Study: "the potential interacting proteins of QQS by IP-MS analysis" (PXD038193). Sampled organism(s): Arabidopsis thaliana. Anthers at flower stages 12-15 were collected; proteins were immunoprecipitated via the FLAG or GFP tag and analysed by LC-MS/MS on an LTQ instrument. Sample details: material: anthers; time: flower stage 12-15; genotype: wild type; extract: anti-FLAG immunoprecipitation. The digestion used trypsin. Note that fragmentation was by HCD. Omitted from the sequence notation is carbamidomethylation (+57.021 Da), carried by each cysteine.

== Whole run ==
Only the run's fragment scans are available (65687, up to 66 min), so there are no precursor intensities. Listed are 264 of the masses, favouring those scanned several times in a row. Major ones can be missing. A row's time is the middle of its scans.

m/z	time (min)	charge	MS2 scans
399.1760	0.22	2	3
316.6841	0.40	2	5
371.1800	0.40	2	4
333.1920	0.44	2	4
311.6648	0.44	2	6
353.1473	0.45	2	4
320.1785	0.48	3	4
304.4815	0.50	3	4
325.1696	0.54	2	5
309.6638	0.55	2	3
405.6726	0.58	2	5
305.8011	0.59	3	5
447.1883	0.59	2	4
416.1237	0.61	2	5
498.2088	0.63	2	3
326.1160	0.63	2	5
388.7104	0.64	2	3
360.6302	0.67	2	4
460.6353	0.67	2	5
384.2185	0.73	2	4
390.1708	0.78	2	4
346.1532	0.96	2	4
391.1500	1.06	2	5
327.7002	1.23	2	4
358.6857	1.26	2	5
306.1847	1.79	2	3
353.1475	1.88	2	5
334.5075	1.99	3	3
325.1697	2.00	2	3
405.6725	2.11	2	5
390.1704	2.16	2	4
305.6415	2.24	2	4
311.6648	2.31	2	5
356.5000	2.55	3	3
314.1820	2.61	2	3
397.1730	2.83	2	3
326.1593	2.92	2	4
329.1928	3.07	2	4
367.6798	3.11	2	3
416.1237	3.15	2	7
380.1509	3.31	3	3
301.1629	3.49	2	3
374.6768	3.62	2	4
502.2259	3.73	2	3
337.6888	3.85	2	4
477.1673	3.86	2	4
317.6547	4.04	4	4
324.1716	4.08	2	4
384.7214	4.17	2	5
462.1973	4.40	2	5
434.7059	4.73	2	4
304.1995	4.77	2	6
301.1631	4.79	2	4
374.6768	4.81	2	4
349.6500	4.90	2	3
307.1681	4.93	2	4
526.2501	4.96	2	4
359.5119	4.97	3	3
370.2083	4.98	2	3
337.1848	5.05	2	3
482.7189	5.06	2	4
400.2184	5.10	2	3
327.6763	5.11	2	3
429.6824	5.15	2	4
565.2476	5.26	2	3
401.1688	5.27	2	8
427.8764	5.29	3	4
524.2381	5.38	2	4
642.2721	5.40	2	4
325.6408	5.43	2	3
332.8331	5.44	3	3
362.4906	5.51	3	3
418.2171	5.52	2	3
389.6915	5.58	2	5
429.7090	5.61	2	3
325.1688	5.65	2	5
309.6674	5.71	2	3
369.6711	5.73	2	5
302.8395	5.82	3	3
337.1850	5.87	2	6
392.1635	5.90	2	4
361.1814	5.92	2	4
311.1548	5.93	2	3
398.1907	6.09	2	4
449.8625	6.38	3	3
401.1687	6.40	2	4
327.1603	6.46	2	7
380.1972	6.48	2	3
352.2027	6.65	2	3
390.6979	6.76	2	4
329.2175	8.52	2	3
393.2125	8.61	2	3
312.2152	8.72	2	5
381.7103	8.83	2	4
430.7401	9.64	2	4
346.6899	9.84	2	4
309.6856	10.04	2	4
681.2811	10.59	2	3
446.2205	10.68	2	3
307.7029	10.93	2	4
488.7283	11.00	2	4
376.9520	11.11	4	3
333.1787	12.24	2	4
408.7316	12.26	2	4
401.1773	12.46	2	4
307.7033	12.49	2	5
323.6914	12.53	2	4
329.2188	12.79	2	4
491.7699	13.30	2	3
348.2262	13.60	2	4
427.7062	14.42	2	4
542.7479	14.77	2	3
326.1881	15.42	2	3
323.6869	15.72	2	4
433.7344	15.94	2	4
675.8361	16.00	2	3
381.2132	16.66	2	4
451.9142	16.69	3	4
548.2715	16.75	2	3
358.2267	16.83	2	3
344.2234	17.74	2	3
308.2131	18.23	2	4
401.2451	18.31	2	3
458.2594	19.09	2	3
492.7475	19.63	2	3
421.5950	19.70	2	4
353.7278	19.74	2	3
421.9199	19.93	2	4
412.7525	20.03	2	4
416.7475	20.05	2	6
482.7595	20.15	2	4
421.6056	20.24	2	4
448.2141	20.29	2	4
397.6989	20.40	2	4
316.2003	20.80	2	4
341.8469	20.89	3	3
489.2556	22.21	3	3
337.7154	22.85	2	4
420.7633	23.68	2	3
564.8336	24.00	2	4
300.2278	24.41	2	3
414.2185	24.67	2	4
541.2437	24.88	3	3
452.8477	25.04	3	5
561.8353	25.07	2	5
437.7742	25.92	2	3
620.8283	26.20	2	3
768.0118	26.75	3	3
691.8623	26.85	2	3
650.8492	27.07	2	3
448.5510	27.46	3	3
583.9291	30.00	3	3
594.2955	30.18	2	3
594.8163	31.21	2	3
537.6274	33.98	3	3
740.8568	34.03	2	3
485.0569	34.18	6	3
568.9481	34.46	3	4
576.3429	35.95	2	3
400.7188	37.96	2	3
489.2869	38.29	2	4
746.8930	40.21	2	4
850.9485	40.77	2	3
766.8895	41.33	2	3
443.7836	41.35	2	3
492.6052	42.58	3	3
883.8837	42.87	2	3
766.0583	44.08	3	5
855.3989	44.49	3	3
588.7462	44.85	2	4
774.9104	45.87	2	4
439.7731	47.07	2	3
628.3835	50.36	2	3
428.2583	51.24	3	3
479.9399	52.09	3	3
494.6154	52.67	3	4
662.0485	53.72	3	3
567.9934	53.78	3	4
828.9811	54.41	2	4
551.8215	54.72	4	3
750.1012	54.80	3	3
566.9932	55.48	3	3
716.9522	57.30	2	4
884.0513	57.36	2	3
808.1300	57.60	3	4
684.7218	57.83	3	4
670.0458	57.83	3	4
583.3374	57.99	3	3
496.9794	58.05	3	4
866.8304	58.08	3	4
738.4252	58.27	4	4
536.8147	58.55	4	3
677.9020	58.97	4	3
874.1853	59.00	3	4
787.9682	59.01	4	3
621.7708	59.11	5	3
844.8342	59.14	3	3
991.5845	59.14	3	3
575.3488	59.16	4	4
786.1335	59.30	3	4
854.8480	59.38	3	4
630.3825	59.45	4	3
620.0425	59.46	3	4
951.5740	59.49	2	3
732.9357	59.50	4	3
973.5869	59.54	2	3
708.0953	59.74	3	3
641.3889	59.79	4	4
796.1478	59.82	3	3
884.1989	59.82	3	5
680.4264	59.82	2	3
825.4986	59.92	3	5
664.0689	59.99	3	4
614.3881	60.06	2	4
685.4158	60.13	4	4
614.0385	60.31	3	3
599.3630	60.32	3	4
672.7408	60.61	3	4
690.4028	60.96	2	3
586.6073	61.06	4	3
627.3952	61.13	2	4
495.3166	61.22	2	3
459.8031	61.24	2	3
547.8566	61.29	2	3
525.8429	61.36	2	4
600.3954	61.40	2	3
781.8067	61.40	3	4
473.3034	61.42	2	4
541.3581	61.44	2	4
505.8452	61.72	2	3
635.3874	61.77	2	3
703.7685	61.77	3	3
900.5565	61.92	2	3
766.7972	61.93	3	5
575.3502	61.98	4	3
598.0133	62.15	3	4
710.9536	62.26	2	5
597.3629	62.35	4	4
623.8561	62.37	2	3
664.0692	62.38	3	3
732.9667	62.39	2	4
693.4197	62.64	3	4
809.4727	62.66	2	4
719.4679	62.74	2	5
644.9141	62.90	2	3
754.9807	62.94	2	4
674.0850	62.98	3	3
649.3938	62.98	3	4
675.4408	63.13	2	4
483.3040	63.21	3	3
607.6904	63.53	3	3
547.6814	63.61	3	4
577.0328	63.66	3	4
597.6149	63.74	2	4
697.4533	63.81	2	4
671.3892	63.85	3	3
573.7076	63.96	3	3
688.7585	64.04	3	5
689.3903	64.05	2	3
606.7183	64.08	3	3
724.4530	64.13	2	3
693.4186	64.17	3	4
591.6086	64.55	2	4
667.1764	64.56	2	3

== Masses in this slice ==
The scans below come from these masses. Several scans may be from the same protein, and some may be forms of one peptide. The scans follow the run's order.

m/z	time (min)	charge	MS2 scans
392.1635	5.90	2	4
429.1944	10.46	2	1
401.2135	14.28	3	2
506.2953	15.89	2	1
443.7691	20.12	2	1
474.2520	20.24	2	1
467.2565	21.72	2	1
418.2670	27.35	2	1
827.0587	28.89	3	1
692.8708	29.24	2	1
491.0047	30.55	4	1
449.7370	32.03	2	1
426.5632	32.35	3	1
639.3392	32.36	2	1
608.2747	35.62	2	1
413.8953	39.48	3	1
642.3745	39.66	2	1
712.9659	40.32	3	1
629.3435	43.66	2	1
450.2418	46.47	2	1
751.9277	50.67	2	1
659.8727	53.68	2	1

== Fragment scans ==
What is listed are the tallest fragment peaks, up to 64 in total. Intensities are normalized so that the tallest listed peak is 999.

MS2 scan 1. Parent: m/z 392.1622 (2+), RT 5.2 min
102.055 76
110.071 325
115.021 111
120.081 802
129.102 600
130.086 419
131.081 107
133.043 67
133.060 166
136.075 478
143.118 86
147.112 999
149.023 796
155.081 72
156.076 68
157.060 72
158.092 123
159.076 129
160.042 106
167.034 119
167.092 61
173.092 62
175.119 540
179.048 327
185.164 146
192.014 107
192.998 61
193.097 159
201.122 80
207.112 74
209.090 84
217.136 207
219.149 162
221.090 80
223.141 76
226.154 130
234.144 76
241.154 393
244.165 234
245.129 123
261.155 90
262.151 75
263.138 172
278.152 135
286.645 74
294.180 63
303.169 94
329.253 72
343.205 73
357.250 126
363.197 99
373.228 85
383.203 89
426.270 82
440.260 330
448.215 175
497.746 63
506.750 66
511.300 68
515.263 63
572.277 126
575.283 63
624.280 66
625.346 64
Matched peaks: -
Match: none found

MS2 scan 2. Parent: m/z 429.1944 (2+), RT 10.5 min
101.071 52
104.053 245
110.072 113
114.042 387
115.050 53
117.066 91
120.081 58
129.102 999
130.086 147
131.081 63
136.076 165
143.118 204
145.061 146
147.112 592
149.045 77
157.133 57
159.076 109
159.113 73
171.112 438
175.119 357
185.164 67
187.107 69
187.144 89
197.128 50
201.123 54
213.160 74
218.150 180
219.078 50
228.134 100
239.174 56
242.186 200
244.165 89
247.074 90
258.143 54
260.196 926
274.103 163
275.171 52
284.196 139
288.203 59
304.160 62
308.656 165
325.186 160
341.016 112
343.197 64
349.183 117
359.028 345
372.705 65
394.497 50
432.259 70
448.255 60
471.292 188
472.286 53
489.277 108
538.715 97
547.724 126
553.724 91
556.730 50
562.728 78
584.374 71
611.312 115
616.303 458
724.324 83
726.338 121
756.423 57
Matched peaks: 104.053 [immonium M] | 136.076 [immonium Y] | 175.119 [y1] | 219.078 [a2] | 247.074 [b2] | 349.183 [y3] | 611.312 [y5] | 726.338 [y6]
Match: MDYVSSR
Confidence in the match: 0.90
Also possible: nothing close
Protein: Flavonol 3-O-glucosyltransferase UGT71C4 (UGT71C4, Q9LML6)

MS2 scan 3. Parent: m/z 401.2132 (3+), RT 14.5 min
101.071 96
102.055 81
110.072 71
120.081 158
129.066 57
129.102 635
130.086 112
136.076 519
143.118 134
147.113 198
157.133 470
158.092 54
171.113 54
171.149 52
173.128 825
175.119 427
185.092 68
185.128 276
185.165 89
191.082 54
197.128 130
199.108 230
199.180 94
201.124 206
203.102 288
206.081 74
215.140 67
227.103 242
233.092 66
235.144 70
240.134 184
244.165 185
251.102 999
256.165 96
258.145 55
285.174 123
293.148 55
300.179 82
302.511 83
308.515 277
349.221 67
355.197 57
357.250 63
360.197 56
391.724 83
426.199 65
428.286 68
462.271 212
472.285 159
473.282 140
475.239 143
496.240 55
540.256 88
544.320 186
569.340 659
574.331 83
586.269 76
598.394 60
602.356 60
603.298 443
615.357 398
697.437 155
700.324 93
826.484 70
Matched peaks: 102.055 [immonium E] | 136.076 [immonium Y] | 158.092 [y1-NH3] | 175.119 [y1] | 251.102 [a2] | 285.174 [y5^2] | 308.515 [y8^3] | 349.221 [y6^2] | 355.197 [int PEK] | 462.271 [y8^2] | 472.285 [y4] | 569.340 [y5] | 697.437 [y6] | 826.484 [y7]
Match: DYPEKPPTVR
Confidence in the match: 0.99
Also possible: nothing close
Protein: Ubiquitin-conjugating enzyme E2 variant 1C (UEV1C, Q9SJ44) (or a close relative)

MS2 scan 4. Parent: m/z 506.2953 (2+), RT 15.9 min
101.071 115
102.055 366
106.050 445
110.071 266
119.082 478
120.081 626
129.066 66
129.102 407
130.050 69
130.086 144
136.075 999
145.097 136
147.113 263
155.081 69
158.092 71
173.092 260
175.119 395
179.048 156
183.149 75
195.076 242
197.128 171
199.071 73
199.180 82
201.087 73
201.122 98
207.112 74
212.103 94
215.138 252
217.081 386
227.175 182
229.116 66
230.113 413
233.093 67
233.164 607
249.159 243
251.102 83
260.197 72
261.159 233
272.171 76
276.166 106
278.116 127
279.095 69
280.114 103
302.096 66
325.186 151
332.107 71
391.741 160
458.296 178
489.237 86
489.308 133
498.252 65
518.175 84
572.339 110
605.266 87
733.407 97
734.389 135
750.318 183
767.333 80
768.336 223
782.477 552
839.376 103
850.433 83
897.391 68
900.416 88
Matched peaks: 101.071 [immonium Q] | 129.102 [y1-H2O] | 130.086 [y1-NH3] | 147.113 [y1] | 212.103 [b2-H2O] | 230.113 [b2] | 391.741 [y7^2] | 458.296 [y4] | 572.339 [y5] | 782.477 [y7]
Match: TQPINPITK
Confidence in the match: 0.98
Also possible: nothing close
Protein: hypothetical protein (At1g49740, A0A178WA70)

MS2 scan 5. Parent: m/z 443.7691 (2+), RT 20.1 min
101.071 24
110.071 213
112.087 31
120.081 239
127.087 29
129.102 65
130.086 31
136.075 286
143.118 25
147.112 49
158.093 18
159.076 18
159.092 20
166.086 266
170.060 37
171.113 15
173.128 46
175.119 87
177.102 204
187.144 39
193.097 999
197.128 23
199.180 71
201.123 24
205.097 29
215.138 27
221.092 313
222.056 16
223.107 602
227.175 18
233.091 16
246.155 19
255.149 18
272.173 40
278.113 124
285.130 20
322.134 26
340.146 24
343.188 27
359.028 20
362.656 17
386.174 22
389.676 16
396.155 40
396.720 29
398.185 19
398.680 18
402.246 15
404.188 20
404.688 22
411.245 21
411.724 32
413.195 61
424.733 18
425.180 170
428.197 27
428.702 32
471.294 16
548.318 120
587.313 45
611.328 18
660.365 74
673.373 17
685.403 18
Matched peaks: -
Match: not identified

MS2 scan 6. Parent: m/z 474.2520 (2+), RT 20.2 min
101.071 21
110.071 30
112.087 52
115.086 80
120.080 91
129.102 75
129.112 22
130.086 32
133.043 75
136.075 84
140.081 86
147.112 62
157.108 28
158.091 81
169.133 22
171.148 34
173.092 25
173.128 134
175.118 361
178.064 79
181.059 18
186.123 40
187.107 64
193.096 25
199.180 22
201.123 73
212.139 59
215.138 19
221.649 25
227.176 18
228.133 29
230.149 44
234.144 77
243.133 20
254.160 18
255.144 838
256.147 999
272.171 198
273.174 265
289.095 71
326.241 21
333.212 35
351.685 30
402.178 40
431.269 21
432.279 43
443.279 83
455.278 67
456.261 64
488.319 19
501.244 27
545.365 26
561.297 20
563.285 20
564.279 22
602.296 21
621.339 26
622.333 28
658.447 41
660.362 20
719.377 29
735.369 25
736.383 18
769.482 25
Matched peaks: 112.087 [immonium R-NH3] | 129.112 [immonium R] | 136.075 [immonium Y] | 157.108 [y1-H2O] | 158.091 [y1-NH3] | 175.118 [y1] | 201.123 [a2] | 351.685 [y6-NH3^2] | 622.333 [y5] | 719.377 [y6]
Match: LDPNGYIR
Confidence in the match: 0.40
Also possible: nothing close
Protein: Mitochondrial import inner membrane translocase subunit TIM50 (TIM50, Q8VYE2), if the peptide is right

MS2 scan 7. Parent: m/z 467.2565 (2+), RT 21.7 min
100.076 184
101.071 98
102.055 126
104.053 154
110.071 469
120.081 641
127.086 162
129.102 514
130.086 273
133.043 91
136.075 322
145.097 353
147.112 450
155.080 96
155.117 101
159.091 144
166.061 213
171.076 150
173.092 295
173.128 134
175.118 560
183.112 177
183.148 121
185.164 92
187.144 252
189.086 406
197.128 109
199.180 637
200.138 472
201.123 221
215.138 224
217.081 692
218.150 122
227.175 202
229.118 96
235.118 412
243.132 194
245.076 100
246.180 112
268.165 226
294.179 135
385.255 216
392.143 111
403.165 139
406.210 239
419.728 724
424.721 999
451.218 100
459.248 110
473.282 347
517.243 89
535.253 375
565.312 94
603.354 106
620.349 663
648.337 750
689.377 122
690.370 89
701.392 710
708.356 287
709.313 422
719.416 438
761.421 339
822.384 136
Matched peaks: 102.055 [immonium E] | 129.102 [y1-H2O] | 130.086 [y1-NH3] | 133.043 [immonium C(cam)] | 145.097 [a2] | 147.112 [y1] | 155.080 [b2-H2O] | 173.092 [b2] | 246.180 [y2] | 268.165 [b3-H2O] | 406.210 [y3] | 517.243 [y4-H2O] | 535.253 [y4] | 648.337 [y5] | 761.421 [y6]
Match: ATILECVK
Confidence in the match: 0.99
Also possible: nothing close
Protein: AP-1 complex subunit gamma-2 (At1g60070, Q9ZUI6)

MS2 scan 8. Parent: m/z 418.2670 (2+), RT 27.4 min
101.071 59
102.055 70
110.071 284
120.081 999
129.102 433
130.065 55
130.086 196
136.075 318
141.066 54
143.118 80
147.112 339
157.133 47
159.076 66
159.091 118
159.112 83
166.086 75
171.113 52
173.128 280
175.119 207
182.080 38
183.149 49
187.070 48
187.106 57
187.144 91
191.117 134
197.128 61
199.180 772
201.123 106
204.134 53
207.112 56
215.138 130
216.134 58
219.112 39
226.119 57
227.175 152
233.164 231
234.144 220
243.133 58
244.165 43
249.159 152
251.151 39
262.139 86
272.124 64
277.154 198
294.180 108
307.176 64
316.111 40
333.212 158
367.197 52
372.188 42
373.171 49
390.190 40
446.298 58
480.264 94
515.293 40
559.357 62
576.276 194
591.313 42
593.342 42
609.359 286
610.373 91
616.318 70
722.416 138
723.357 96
Matched peaks: -
Match: none found

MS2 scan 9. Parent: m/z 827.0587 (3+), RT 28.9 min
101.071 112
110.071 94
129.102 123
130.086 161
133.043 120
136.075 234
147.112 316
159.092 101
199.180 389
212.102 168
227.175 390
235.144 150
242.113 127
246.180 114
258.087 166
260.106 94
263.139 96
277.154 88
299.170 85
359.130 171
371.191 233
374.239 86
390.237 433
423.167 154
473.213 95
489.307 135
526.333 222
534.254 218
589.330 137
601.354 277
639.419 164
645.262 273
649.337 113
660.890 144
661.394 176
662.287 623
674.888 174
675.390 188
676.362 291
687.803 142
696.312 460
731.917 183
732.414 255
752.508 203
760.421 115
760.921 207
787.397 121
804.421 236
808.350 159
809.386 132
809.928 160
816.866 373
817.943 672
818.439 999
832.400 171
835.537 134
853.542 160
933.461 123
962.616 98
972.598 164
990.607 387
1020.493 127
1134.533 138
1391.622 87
Matched peaks: 101.071 [immonium Q] | 129.102 [y1-H2O] | 130.086 [y1-NH3] | 133.043 [immonium C(cam)] | 136.075 [immonium Y] | 147.112 [y1] | 199.180 [a2] | 227.175 [b2] | 242.113 [int PGS] | 246.180 [y2] | 374.239 [y3] | 390.237 [b3] | 423.167 [int YVC] | 489.307 [b4] | 589.330 [y5] | 649.337 [b5] | 676.362 [y6] | 687.803 [y12-NH3^2] | 696.312 [y12^2] | 787.397 [y7-NH3] | 804.421 [y7] | 808.350 [y15-NH3^2] | 816.866 [y15^2] | 933.461 [y8] | 1020.493 [y9] | 1134.533 [y10] | 1391.622 [y12]
Match: LIYVCPTPGSPCNSEQSSQQVK
Confidence in the match: 0.99
Also possible: nothing close
Protein: Pyridoxine/pyridoxamine 5'-phosphate oxidase 2 (PPOX2, Q9ZPY1)

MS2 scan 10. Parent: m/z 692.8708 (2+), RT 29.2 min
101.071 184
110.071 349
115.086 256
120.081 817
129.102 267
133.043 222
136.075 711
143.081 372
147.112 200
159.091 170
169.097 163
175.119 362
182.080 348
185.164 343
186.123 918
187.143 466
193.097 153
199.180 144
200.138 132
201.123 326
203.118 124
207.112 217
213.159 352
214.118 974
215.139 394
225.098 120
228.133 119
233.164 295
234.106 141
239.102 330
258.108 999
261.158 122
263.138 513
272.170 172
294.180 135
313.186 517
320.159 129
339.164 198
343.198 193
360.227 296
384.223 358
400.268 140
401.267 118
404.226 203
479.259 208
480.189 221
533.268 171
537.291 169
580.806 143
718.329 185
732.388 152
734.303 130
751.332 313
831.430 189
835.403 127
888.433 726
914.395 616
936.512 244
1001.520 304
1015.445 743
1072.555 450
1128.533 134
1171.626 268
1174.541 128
Matched peaks: 133.043 [immonium C(cam)] | 175.119 [y1] | 186.123 [a2] | 214.118 [b2] | 272.170 [y2] | 313.186 [b3] | 384.223 [b4] | 718.329 [y6] | 888.433 [y8] | 1001.520 [y9] | 1072.555 [y10] | 1171.626 [y11]
Match: NVVAIGINCTAPR
Confidence in the match: 0.99
Also possible: nothing close
Protein: Homocysteine S-methyltransferase 3 (HMT3, Q8LAX0)

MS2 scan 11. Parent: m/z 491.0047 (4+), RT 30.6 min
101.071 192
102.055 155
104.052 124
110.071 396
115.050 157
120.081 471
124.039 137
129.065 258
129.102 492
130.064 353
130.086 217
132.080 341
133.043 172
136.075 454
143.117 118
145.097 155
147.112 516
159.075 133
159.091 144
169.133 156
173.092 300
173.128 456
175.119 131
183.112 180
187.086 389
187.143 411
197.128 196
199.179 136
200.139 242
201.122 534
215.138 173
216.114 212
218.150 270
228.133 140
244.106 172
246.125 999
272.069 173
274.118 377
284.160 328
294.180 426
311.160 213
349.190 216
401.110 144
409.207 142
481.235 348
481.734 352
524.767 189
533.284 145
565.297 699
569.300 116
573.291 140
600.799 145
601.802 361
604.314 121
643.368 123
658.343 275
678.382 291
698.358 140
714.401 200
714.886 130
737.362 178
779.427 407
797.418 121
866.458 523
Matched peaks: 102.055 [immonium E] | 110.071 [immonium H] | 159.091 [immonium W] | 175.119 [y1] | 246.125 [a2] | 274.118 [b2] | 524.767 [y9^2] | 573.291 [y10^2] | 601.802 [y11^2] | 658.343 [y12^2] | 698.358 [y6] | 714.886 [y13^2] | 797.418 [y7]
Match: SWTGTIIGPHNVTVHEGR
Confidence in the match: 0.99
Also possible: nothing close
Protein: a variant or close relative of Ubiquitin-conjugating enzyme E2 variant 1C (UEV1C, Q9SJ44)

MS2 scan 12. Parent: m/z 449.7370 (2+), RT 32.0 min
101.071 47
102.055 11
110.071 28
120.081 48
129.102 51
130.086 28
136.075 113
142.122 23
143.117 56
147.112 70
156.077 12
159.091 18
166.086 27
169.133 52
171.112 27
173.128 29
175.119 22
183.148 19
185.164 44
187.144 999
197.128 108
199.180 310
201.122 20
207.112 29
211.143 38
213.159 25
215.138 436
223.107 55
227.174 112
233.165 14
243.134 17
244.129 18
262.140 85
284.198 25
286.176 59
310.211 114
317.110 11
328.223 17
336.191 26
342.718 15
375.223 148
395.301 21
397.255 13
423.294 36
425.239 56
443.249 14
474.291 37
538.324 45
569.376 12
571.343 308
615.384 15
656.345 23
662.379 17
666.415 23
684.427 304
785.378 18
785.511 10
Matched peaks: 102.055 [immonium E] | 120.081 [immonium F] | 129.102 [y1-H2O] | 130.086 [y1-NH3] | 147.112 [y1] | 215.138 [a2] | 243.134 [b2] | 656.345 [y5] | 785.378 [y6]
Match: IEFNFTK
Confidence in the match: 0.90
Also possible: nothing close
Protein: AP-1 complex subunit gamma-2 (At1g60070, Q9ZUI6)
Likely also present: TILPVIDK, charge 2, m/z 449.78; its peaks: 262.140 [y2] | 328.223 [b3] | 375.223 [y3] | 474.291 [y4] | 571.343 [y5] | 684.427 [y6]

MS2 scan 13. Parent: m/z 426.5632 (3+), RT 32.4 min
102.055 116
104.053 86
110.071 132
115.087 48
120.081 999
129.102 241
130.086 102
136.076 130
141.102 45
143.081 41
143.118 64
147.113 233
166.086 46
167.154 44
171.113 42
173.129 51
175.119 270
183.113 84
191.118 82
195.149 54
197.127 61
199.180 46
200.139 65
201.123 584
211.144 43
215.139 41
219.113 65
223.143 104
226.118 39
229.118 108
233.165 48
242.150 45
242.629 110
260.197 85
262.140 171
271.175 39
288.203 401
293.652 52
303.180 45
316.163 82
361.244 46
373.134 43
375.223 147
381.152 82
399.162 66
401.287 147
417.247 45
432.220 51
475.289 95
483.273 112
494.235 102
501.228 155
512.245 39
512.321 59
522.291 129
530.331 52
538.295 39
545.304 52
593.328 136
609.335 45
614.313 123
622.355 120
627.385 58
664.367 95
Matched peaks: 102.055 [immonium E] | 120.081 [immonium F] | 129.102 [y1-H2O] | 130.086 [y1-NH3] | 147.113 [y1] | 226.118 [b2-NH3] | 262.140 [y2] | 373.134 [int NEE] | 375.223 [y3] | 501.228 [b4] | 522.291 [y4] | 593.328 [y5] | 614.313 [b5] | 664.367 [y6]
Match: KNEEIAAFLDK
Confidence in the match: 0.99
Also possible: nothing close
Protein: Polyprotein of EF-Ts, chloroplastic (PETs, Q9SZD6)

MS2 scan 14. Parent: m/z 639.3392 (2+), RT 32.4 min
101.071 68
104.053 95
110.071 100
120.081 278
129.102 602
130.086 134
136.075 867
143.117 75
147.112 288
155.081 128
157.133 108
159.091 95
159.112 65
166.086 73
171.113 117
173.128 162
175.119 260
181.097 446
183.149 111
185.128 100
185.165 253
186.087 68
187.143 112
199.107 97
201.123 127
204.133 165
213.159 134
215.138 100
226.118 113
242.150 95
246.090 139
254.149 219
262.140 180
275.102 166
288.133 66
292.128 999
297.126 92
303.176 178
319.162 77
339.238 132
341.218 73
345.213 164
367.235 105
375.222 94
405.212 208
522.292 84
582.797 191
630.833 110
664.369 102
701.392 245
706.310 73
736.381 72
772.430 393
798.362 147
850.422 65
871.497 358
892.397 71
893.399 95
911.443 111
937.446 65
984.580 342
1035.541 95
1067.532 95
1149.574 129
The same neutral mass as scan 13, in a different charge state and at about the same time. Shared peaks include scan 13's y1, y2, y3, y4 and y6.
Matched peaks: 120.081 [immonium F] | 129.102 [y1-H2O] | 130.086 [y1-NH3] | 147.112 [y1] | 226.118 [b2-NH3] | 262.140 [y2] | 375.222 [y3] | 522.292 [y4] | 630.833 [prec-NH3^2] | 664.369 [y6] | 1035.541 [y9] | 1149.574 [y10]
Match: KNEEIAAFLDK
Confidence in the match: 0.90
Also possible: nothing close
Protein: Polyprotein of EF-Ts, chloroplastic (PETs, Q9SZD6)

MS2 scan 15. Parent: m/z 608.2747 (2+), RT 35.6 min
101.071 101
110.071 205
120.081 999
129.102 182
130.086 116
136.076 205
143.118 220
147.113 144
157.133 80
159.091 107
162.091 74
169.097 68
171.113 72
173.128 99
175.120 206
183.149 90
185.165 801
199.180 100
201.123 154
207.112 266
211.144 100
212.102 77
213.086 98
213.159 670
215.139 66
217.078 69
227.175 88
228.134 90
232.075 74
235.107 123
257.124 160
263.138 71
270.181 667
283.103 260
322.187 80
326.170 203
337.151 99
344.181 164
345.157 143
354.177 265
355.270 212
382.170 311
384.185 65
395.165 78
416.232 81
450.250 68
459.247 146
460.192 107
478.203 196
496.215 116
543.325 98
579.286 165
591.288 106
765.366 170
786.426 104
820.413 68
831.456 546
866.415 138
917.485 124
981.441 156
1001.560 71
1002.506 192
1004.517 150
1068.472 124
Matched peaks: 101.071 [immonium Q] | 120.081 [immonium F] | 159.091 [immonium W] | 175.120 [y1] | 207.112 [a2] | 235.107 [b2] | 322.187 [y2] | 450.250 [y3] | 579.286 [y4] | 765.366 [y5] | 866.415 [y6] | 981.441 [y7] | 1068.472 [y8]
Match: FSDTWEQFR
Confidence in the match: 0.99
Also possible: nothing close
Protein: Pyridoxine/pyridoxamine 5'-phosphate oxidase 2 (PPOX2, Q9ZPY1)

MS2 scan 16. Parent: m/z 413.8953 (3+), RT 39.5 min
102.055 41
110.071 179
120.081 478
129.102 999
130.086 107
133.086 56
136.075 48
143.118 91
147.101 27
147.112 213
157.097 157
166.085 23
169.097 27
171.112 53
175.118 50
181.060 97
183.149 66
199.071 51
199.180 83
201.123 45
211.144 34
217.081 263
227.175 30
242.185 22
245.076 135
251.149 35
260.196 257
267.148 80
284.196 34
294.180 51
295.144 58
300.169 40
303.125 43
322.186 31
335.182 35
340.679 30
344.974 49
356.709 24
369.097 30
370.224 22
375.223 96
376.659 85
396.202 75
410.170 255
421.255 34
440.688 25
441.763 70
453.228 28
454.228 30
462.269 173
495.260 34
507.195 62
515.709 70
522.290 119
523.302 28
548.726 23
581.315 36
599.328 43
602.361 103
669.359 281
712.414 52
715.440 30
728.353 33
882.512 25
Matched peaks: 102.055 [immonium E] | 110.071 [immonium H] | 120.081 [immonium F] | 129.102 [y1-H2O] | 130.086 [y1-NH3] | 147.112 [y1] | 217.081 [a2] | 245.076 [b2] | 284.196 [int LGL] | 294.180 [y2] | 300.169 [y5^2] | 356.709 [y6^2] | 421.255 [int GLLH] | 441.763 [y8^2] | 462.269 [y4] | 599.328 [y5] | 712.414 [y6] | 882.512 [y8]
Match: DELGLLHPAFK
Confidence in the match: 0.99
Also possible: nothing close
Protein: Xyloglucan 6-xylosyltransferase 2 (XXT2, O22775)

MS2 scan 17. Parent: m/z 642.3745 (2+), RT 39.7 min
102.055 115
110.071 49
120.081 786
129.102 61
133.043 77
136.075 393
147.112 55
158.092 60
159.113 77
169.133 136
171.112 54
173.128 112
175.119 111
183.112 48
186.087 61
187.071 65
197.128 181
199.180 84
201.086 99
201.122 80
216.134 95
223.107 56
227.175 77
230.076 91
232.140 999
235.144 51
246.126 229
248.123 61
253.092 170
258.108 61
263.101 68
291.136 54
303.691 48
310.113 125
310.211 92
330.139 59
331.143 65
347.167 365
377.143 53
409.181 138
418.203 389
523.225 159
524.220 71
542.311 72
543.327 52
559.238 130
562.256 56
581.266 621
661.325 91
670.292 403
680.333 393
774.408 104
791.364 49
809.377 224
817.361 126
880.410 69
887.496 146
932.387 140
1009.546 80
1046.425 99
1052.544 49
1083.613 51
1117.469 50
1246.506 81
Matched peaks: 102.055 [immonium E] | 158.092 [y1-NH3] | 173.128 [a2] | 175.119 [y1] | 183.112 [b2-H2O] | 201.122 [b2] | 232.140 [y2] | 310.211 [int IPV] | 542.311 [y10^2] | 562.256 [y5] | 661.325 [y6] | 774.408 [y7] | 887.496 [y8] | 1083.613 [y10]
Match: SIPVILVENSGR
Confidence in the match: 0.90
Also possible: nothing close
Protein: Translocase of chloroplast 34, chloroplastic (TOC34, Q38906)

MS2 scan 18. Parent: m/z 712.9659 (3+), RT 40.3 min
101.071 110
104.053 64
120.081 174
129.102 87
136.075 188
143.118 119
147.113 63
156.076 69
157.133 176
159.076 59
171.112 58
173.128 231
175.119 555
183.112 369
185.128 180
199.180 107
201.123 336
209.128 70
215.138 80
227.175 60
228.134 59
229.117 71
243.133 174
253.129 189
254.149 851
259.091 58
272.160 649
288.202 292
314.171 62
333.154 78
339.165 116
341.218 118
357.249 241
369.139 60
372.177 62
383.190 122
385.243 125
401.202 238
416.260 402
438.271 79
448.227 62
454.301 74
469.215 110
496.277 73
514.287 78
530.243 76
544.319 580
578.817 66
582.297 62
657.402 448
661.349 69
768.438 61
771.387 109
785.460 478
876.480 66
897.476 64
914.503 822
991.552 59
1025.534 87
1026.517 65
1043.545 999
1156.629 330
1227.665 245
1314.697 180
Matched peaks: 104.053 [immonium M] | 136.075 [immonium Y] | 143.118 [a2] | 171.112 [b2] | 175.119 [y1] | 228.134 [b3] | 469.215 [y3] | 582.297 [y4]
Match: GIGDGTVSYGMDDGDDIYMR
Confidence in the match: 0.90
Also possible: nothing close
Protein: Ubiquitin-conjugating enzyme E2 variant 1C (UEV1C, Q9SJ44) (or a close relative)

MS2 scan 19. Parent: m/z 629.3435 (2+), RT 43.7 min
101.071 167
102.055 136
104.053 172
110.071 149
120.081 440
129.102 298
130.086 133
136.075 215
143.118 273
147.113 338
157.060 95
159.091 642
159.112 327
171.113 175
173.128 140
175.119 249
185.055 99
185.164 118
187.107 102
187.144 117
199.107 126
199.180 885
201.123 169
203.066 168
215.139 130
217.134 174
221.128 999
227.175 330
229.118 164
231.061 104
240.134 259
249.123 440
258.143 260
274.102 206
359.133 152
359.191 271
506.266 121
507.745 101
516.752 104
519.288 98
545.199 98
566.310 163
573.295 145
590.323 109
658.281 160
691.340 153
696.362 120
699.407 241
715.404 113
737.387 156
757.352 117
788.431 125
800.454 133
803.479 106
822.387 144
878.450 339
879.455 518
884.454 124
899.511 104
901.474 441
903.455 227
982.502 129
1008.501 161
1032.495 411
Matched peaks: 102.055 [immonium E] | 143.118 [a2] | 171.113 [b2] | 175.119 [y1] | 240.134 [b3-H2O] | 258.143 [b3] | 715.404 [y6] | 884.454 [y8-NH3] | 901.474 [y8]
Match: GLSVGEAENLLR
Confidence in the match: 0.70
Also possible: nothing close
Protein: Homocysteine S-methyltransferase 3 (HMT3, Q8LAX0), if the peptide is right

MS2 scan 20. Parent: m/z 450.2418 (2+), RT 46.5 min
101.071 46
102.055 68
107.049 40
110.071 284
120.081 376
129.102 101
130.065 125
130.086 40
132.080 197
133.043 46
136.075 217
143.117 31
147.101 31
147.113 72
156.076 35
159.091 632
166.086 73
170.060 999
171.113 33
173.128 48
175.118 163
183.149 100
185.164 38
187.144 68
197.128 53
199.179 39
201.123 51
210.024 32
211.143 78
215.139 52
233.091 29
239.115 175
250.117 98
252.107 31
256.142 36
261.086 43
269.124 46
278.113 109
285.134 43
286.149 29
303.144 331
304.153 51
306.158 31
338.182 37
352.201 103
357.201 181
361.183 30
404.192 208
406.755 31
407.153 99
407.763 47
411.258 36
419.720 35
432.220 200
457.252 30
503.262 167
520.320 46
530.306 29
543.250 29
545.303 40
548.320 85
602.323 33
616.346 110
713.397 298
Matched peaks: 110.071 [immonium H] | 120.081 [immonium F] | 159.091 [immonium W] | 166.086 [y1] | 256.142 [a2] | 285.134 [y2-H2O] | 303.144 [y2] | 338.182 [int VTH] | 357.201 [y6^2] | 404.192 [y3] | 411.258 [int PLVT] | 503.262 [y4] | 548.320 [int PLVTH] | 616.346 [y5] | 713.397 [y6]
Match: WPLVTHF
Confidence in the match: 0.99
Also possible: nothing close
Protein: Xyloglucan 6-xylosyltransferase 2 (XXT2, O22775) (or a close relative)

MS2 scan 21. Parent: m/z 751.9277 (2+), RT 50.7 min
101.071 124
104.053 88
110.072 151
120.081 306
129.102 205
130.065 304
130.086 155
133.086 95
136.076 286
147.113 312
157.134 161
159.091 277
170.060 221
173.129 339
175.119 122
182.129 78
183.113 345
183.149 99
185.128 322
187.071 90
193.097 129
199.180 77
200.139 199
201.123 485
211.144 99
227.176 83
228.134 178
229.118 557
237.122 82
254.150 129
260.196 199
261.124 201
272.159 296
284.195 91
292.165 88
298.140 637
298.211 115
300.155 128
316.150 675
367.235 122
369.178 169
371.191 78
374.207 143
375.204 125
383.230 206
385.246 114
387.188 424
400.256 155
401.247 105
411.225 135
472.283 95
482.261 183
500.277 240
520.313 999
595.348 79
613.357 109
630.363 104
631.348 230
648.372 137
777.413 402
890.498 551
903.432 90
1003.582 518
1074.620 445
Matched peaks: 101.071 [immonium Q] | 129.102 [y1-H2O] | 130.086 [y1-NH3] | 136.076 [immonium Y] | 147.113 [y1] | 157.134 [int LA-CO] | 185.128 [int LA] | 199.180 [int LL-CO] | 201.123 [a2] | 227.176 [int LL] | 229.118 [b2] | 254.150 [int SLA-H2O] | 260.196 [y2] | 261.124 [int PY] | 272.159 [int SLA] | 298.140 [b3-H2O] | 298.211 [int LAL] | 316.150 [b3] | 371.191 [int LEQ] | 374.207 [int PYI] | 385.246 [int SLAL] | 387.188 [int DSLA] | 411.225 [b4-H2O] | 482.261 [b5-H2O] | 500.277 [b5] | 520.313 [y4] | 595.348 [b6-H2O] | 613.357 [b6] | 631.348 [y5-NH3] | 648.372 [y5] | 777.413 [y6] | 890.498 [y7] | 1003.582 [y8] | 1074.620 [y9]
Match: LDSLALLEQPYIK
Confidence in the match: 0.99
Also possible: nothing close
Protein: Polyprotein of EF-Ts, chloroplastic (PETs, Q9SZD6)

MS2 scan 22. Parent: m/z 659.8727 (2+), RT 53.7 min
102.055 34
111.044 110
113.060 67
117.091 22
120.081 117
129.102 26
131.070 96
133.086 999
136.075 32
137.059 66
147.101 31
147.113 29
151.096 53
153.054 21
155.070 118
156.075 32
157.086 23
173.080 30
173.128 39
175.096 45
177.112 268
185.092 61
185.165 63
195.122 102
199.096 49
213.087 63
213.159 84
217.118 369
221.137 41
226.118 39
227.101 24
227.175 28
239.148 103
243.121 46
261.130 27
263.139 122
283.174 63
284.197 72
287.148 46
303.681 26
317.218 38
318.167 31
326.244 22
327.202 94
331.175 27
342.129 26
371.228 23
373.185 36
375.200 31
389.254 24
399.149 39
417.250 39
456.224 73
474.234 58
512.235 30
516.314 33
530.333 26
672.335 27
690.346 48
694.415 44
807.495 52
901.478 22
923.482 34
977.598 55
Matched peaks: 102.055 [immonium E] | 129.102 [y1-H2O] | 136.075 [immonium Y] | 147.113 [y1] | 185.092 [a2] | 213.087 [b2] | 317.218 [y3] | 342.129 [b3] | 399.149 [b4] | 512.235 [b5] | 694.415 [y6] | 807.495 [y7] | 977.598 [y9]
Match: DPEGLLTYLGLK
Confidence in the match: 0.90
Also possible: nothing close
Protein: Cytoplasmic 60S subunit biogenesis factor REI1 homolog 1 (REIL1, Q8H1G5)

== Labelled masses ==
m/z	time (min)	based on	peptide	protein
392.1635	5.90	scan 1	unknown	-
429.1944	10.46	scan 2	MDYVSSR	UGT71C4
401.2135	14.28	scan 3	DYPEKPPTVR	UEV1C (or a close relative)
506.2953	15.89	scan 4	TQPINPITK	hypothetical protein (A0A178WA70)
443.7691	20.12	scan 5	unknown	-
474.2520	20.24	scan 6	LDPNGYIR (only a guess)	TIM50, if the peptide is right
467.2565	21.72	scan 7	ATILECVK	At1g60070
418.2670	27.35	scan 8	unknown	-
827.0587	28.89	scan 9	LIYVCPTPGSPCNSEQSSQQVK	PPOX2
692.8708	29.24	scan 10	NVVAIGINCTAPR	HMT3
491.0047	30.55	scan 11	SWTGTIIGPHNVTVHEGR	a variant or close relative of UEV1C
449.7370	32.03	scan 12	IEFNFTK	At1g60070
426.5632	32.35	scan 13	KNEEIAAFLDK	PETs
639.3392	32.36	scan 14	KNEEIAAFLDK	PETs
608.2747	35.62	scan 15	FSDTWEQFR	PPOX2
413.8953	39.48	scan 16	DELGLLHPAFK	XXT2
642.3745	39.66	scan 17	SIPVILVENSGR	TOC34
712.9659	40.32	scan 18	GIGDGTVSYGMDDGDDIYMR	UEV1C (or a close relative)
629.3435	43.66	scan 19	GLSVGEAENLLR (uncertain)	HMT3, if the peptide is right
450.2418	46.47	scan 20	WPLVTHF	XXT2 (or a close relative)
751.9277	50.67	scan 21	LDSLALLEQPYIK	PETs
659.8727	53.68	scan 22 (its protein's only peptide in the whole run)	DPEGLLTYLGLK	REIL1 (rests on one peptide)

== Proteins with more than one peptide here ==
- Scans 3, 11 and 18: 3 peptides of Ubiquitin-conjugating enzyme E2 variant 1C (UEV1C, Q9SJ44) or of its close relatives.
- Scans 7 and 12: 2 peptides of AP-1 complex subunit gamma-2 (At1g60070, Q9ZUI6). These scans cover residues 352-359 and 759-765 of its 862 residues.
- Scans 9 and 15: 2 peptides of Pyridoxine/pyridoxamine 5'-phosphate oxidase 2 (PPOX2, Q9ZPY1). These scans cover residues 82-90 and 124-145 of its 198 residues.
- Scans 13, 14 and 21: 2 peptides of Polyprotein of EF-Ts, chloroplastic (PETs, Q9SZD6). These scans cover residues 347-357 and 668-680 of its 953 residues.
- Scans 16 and 20: 2 peptides of Xyloglucan 6-xylosyltransferase 2 (XXT2, O22775). These scans cover residues 373-379 and 442-452 of its 461 residues. 1 of the peptides could also come from a close relative.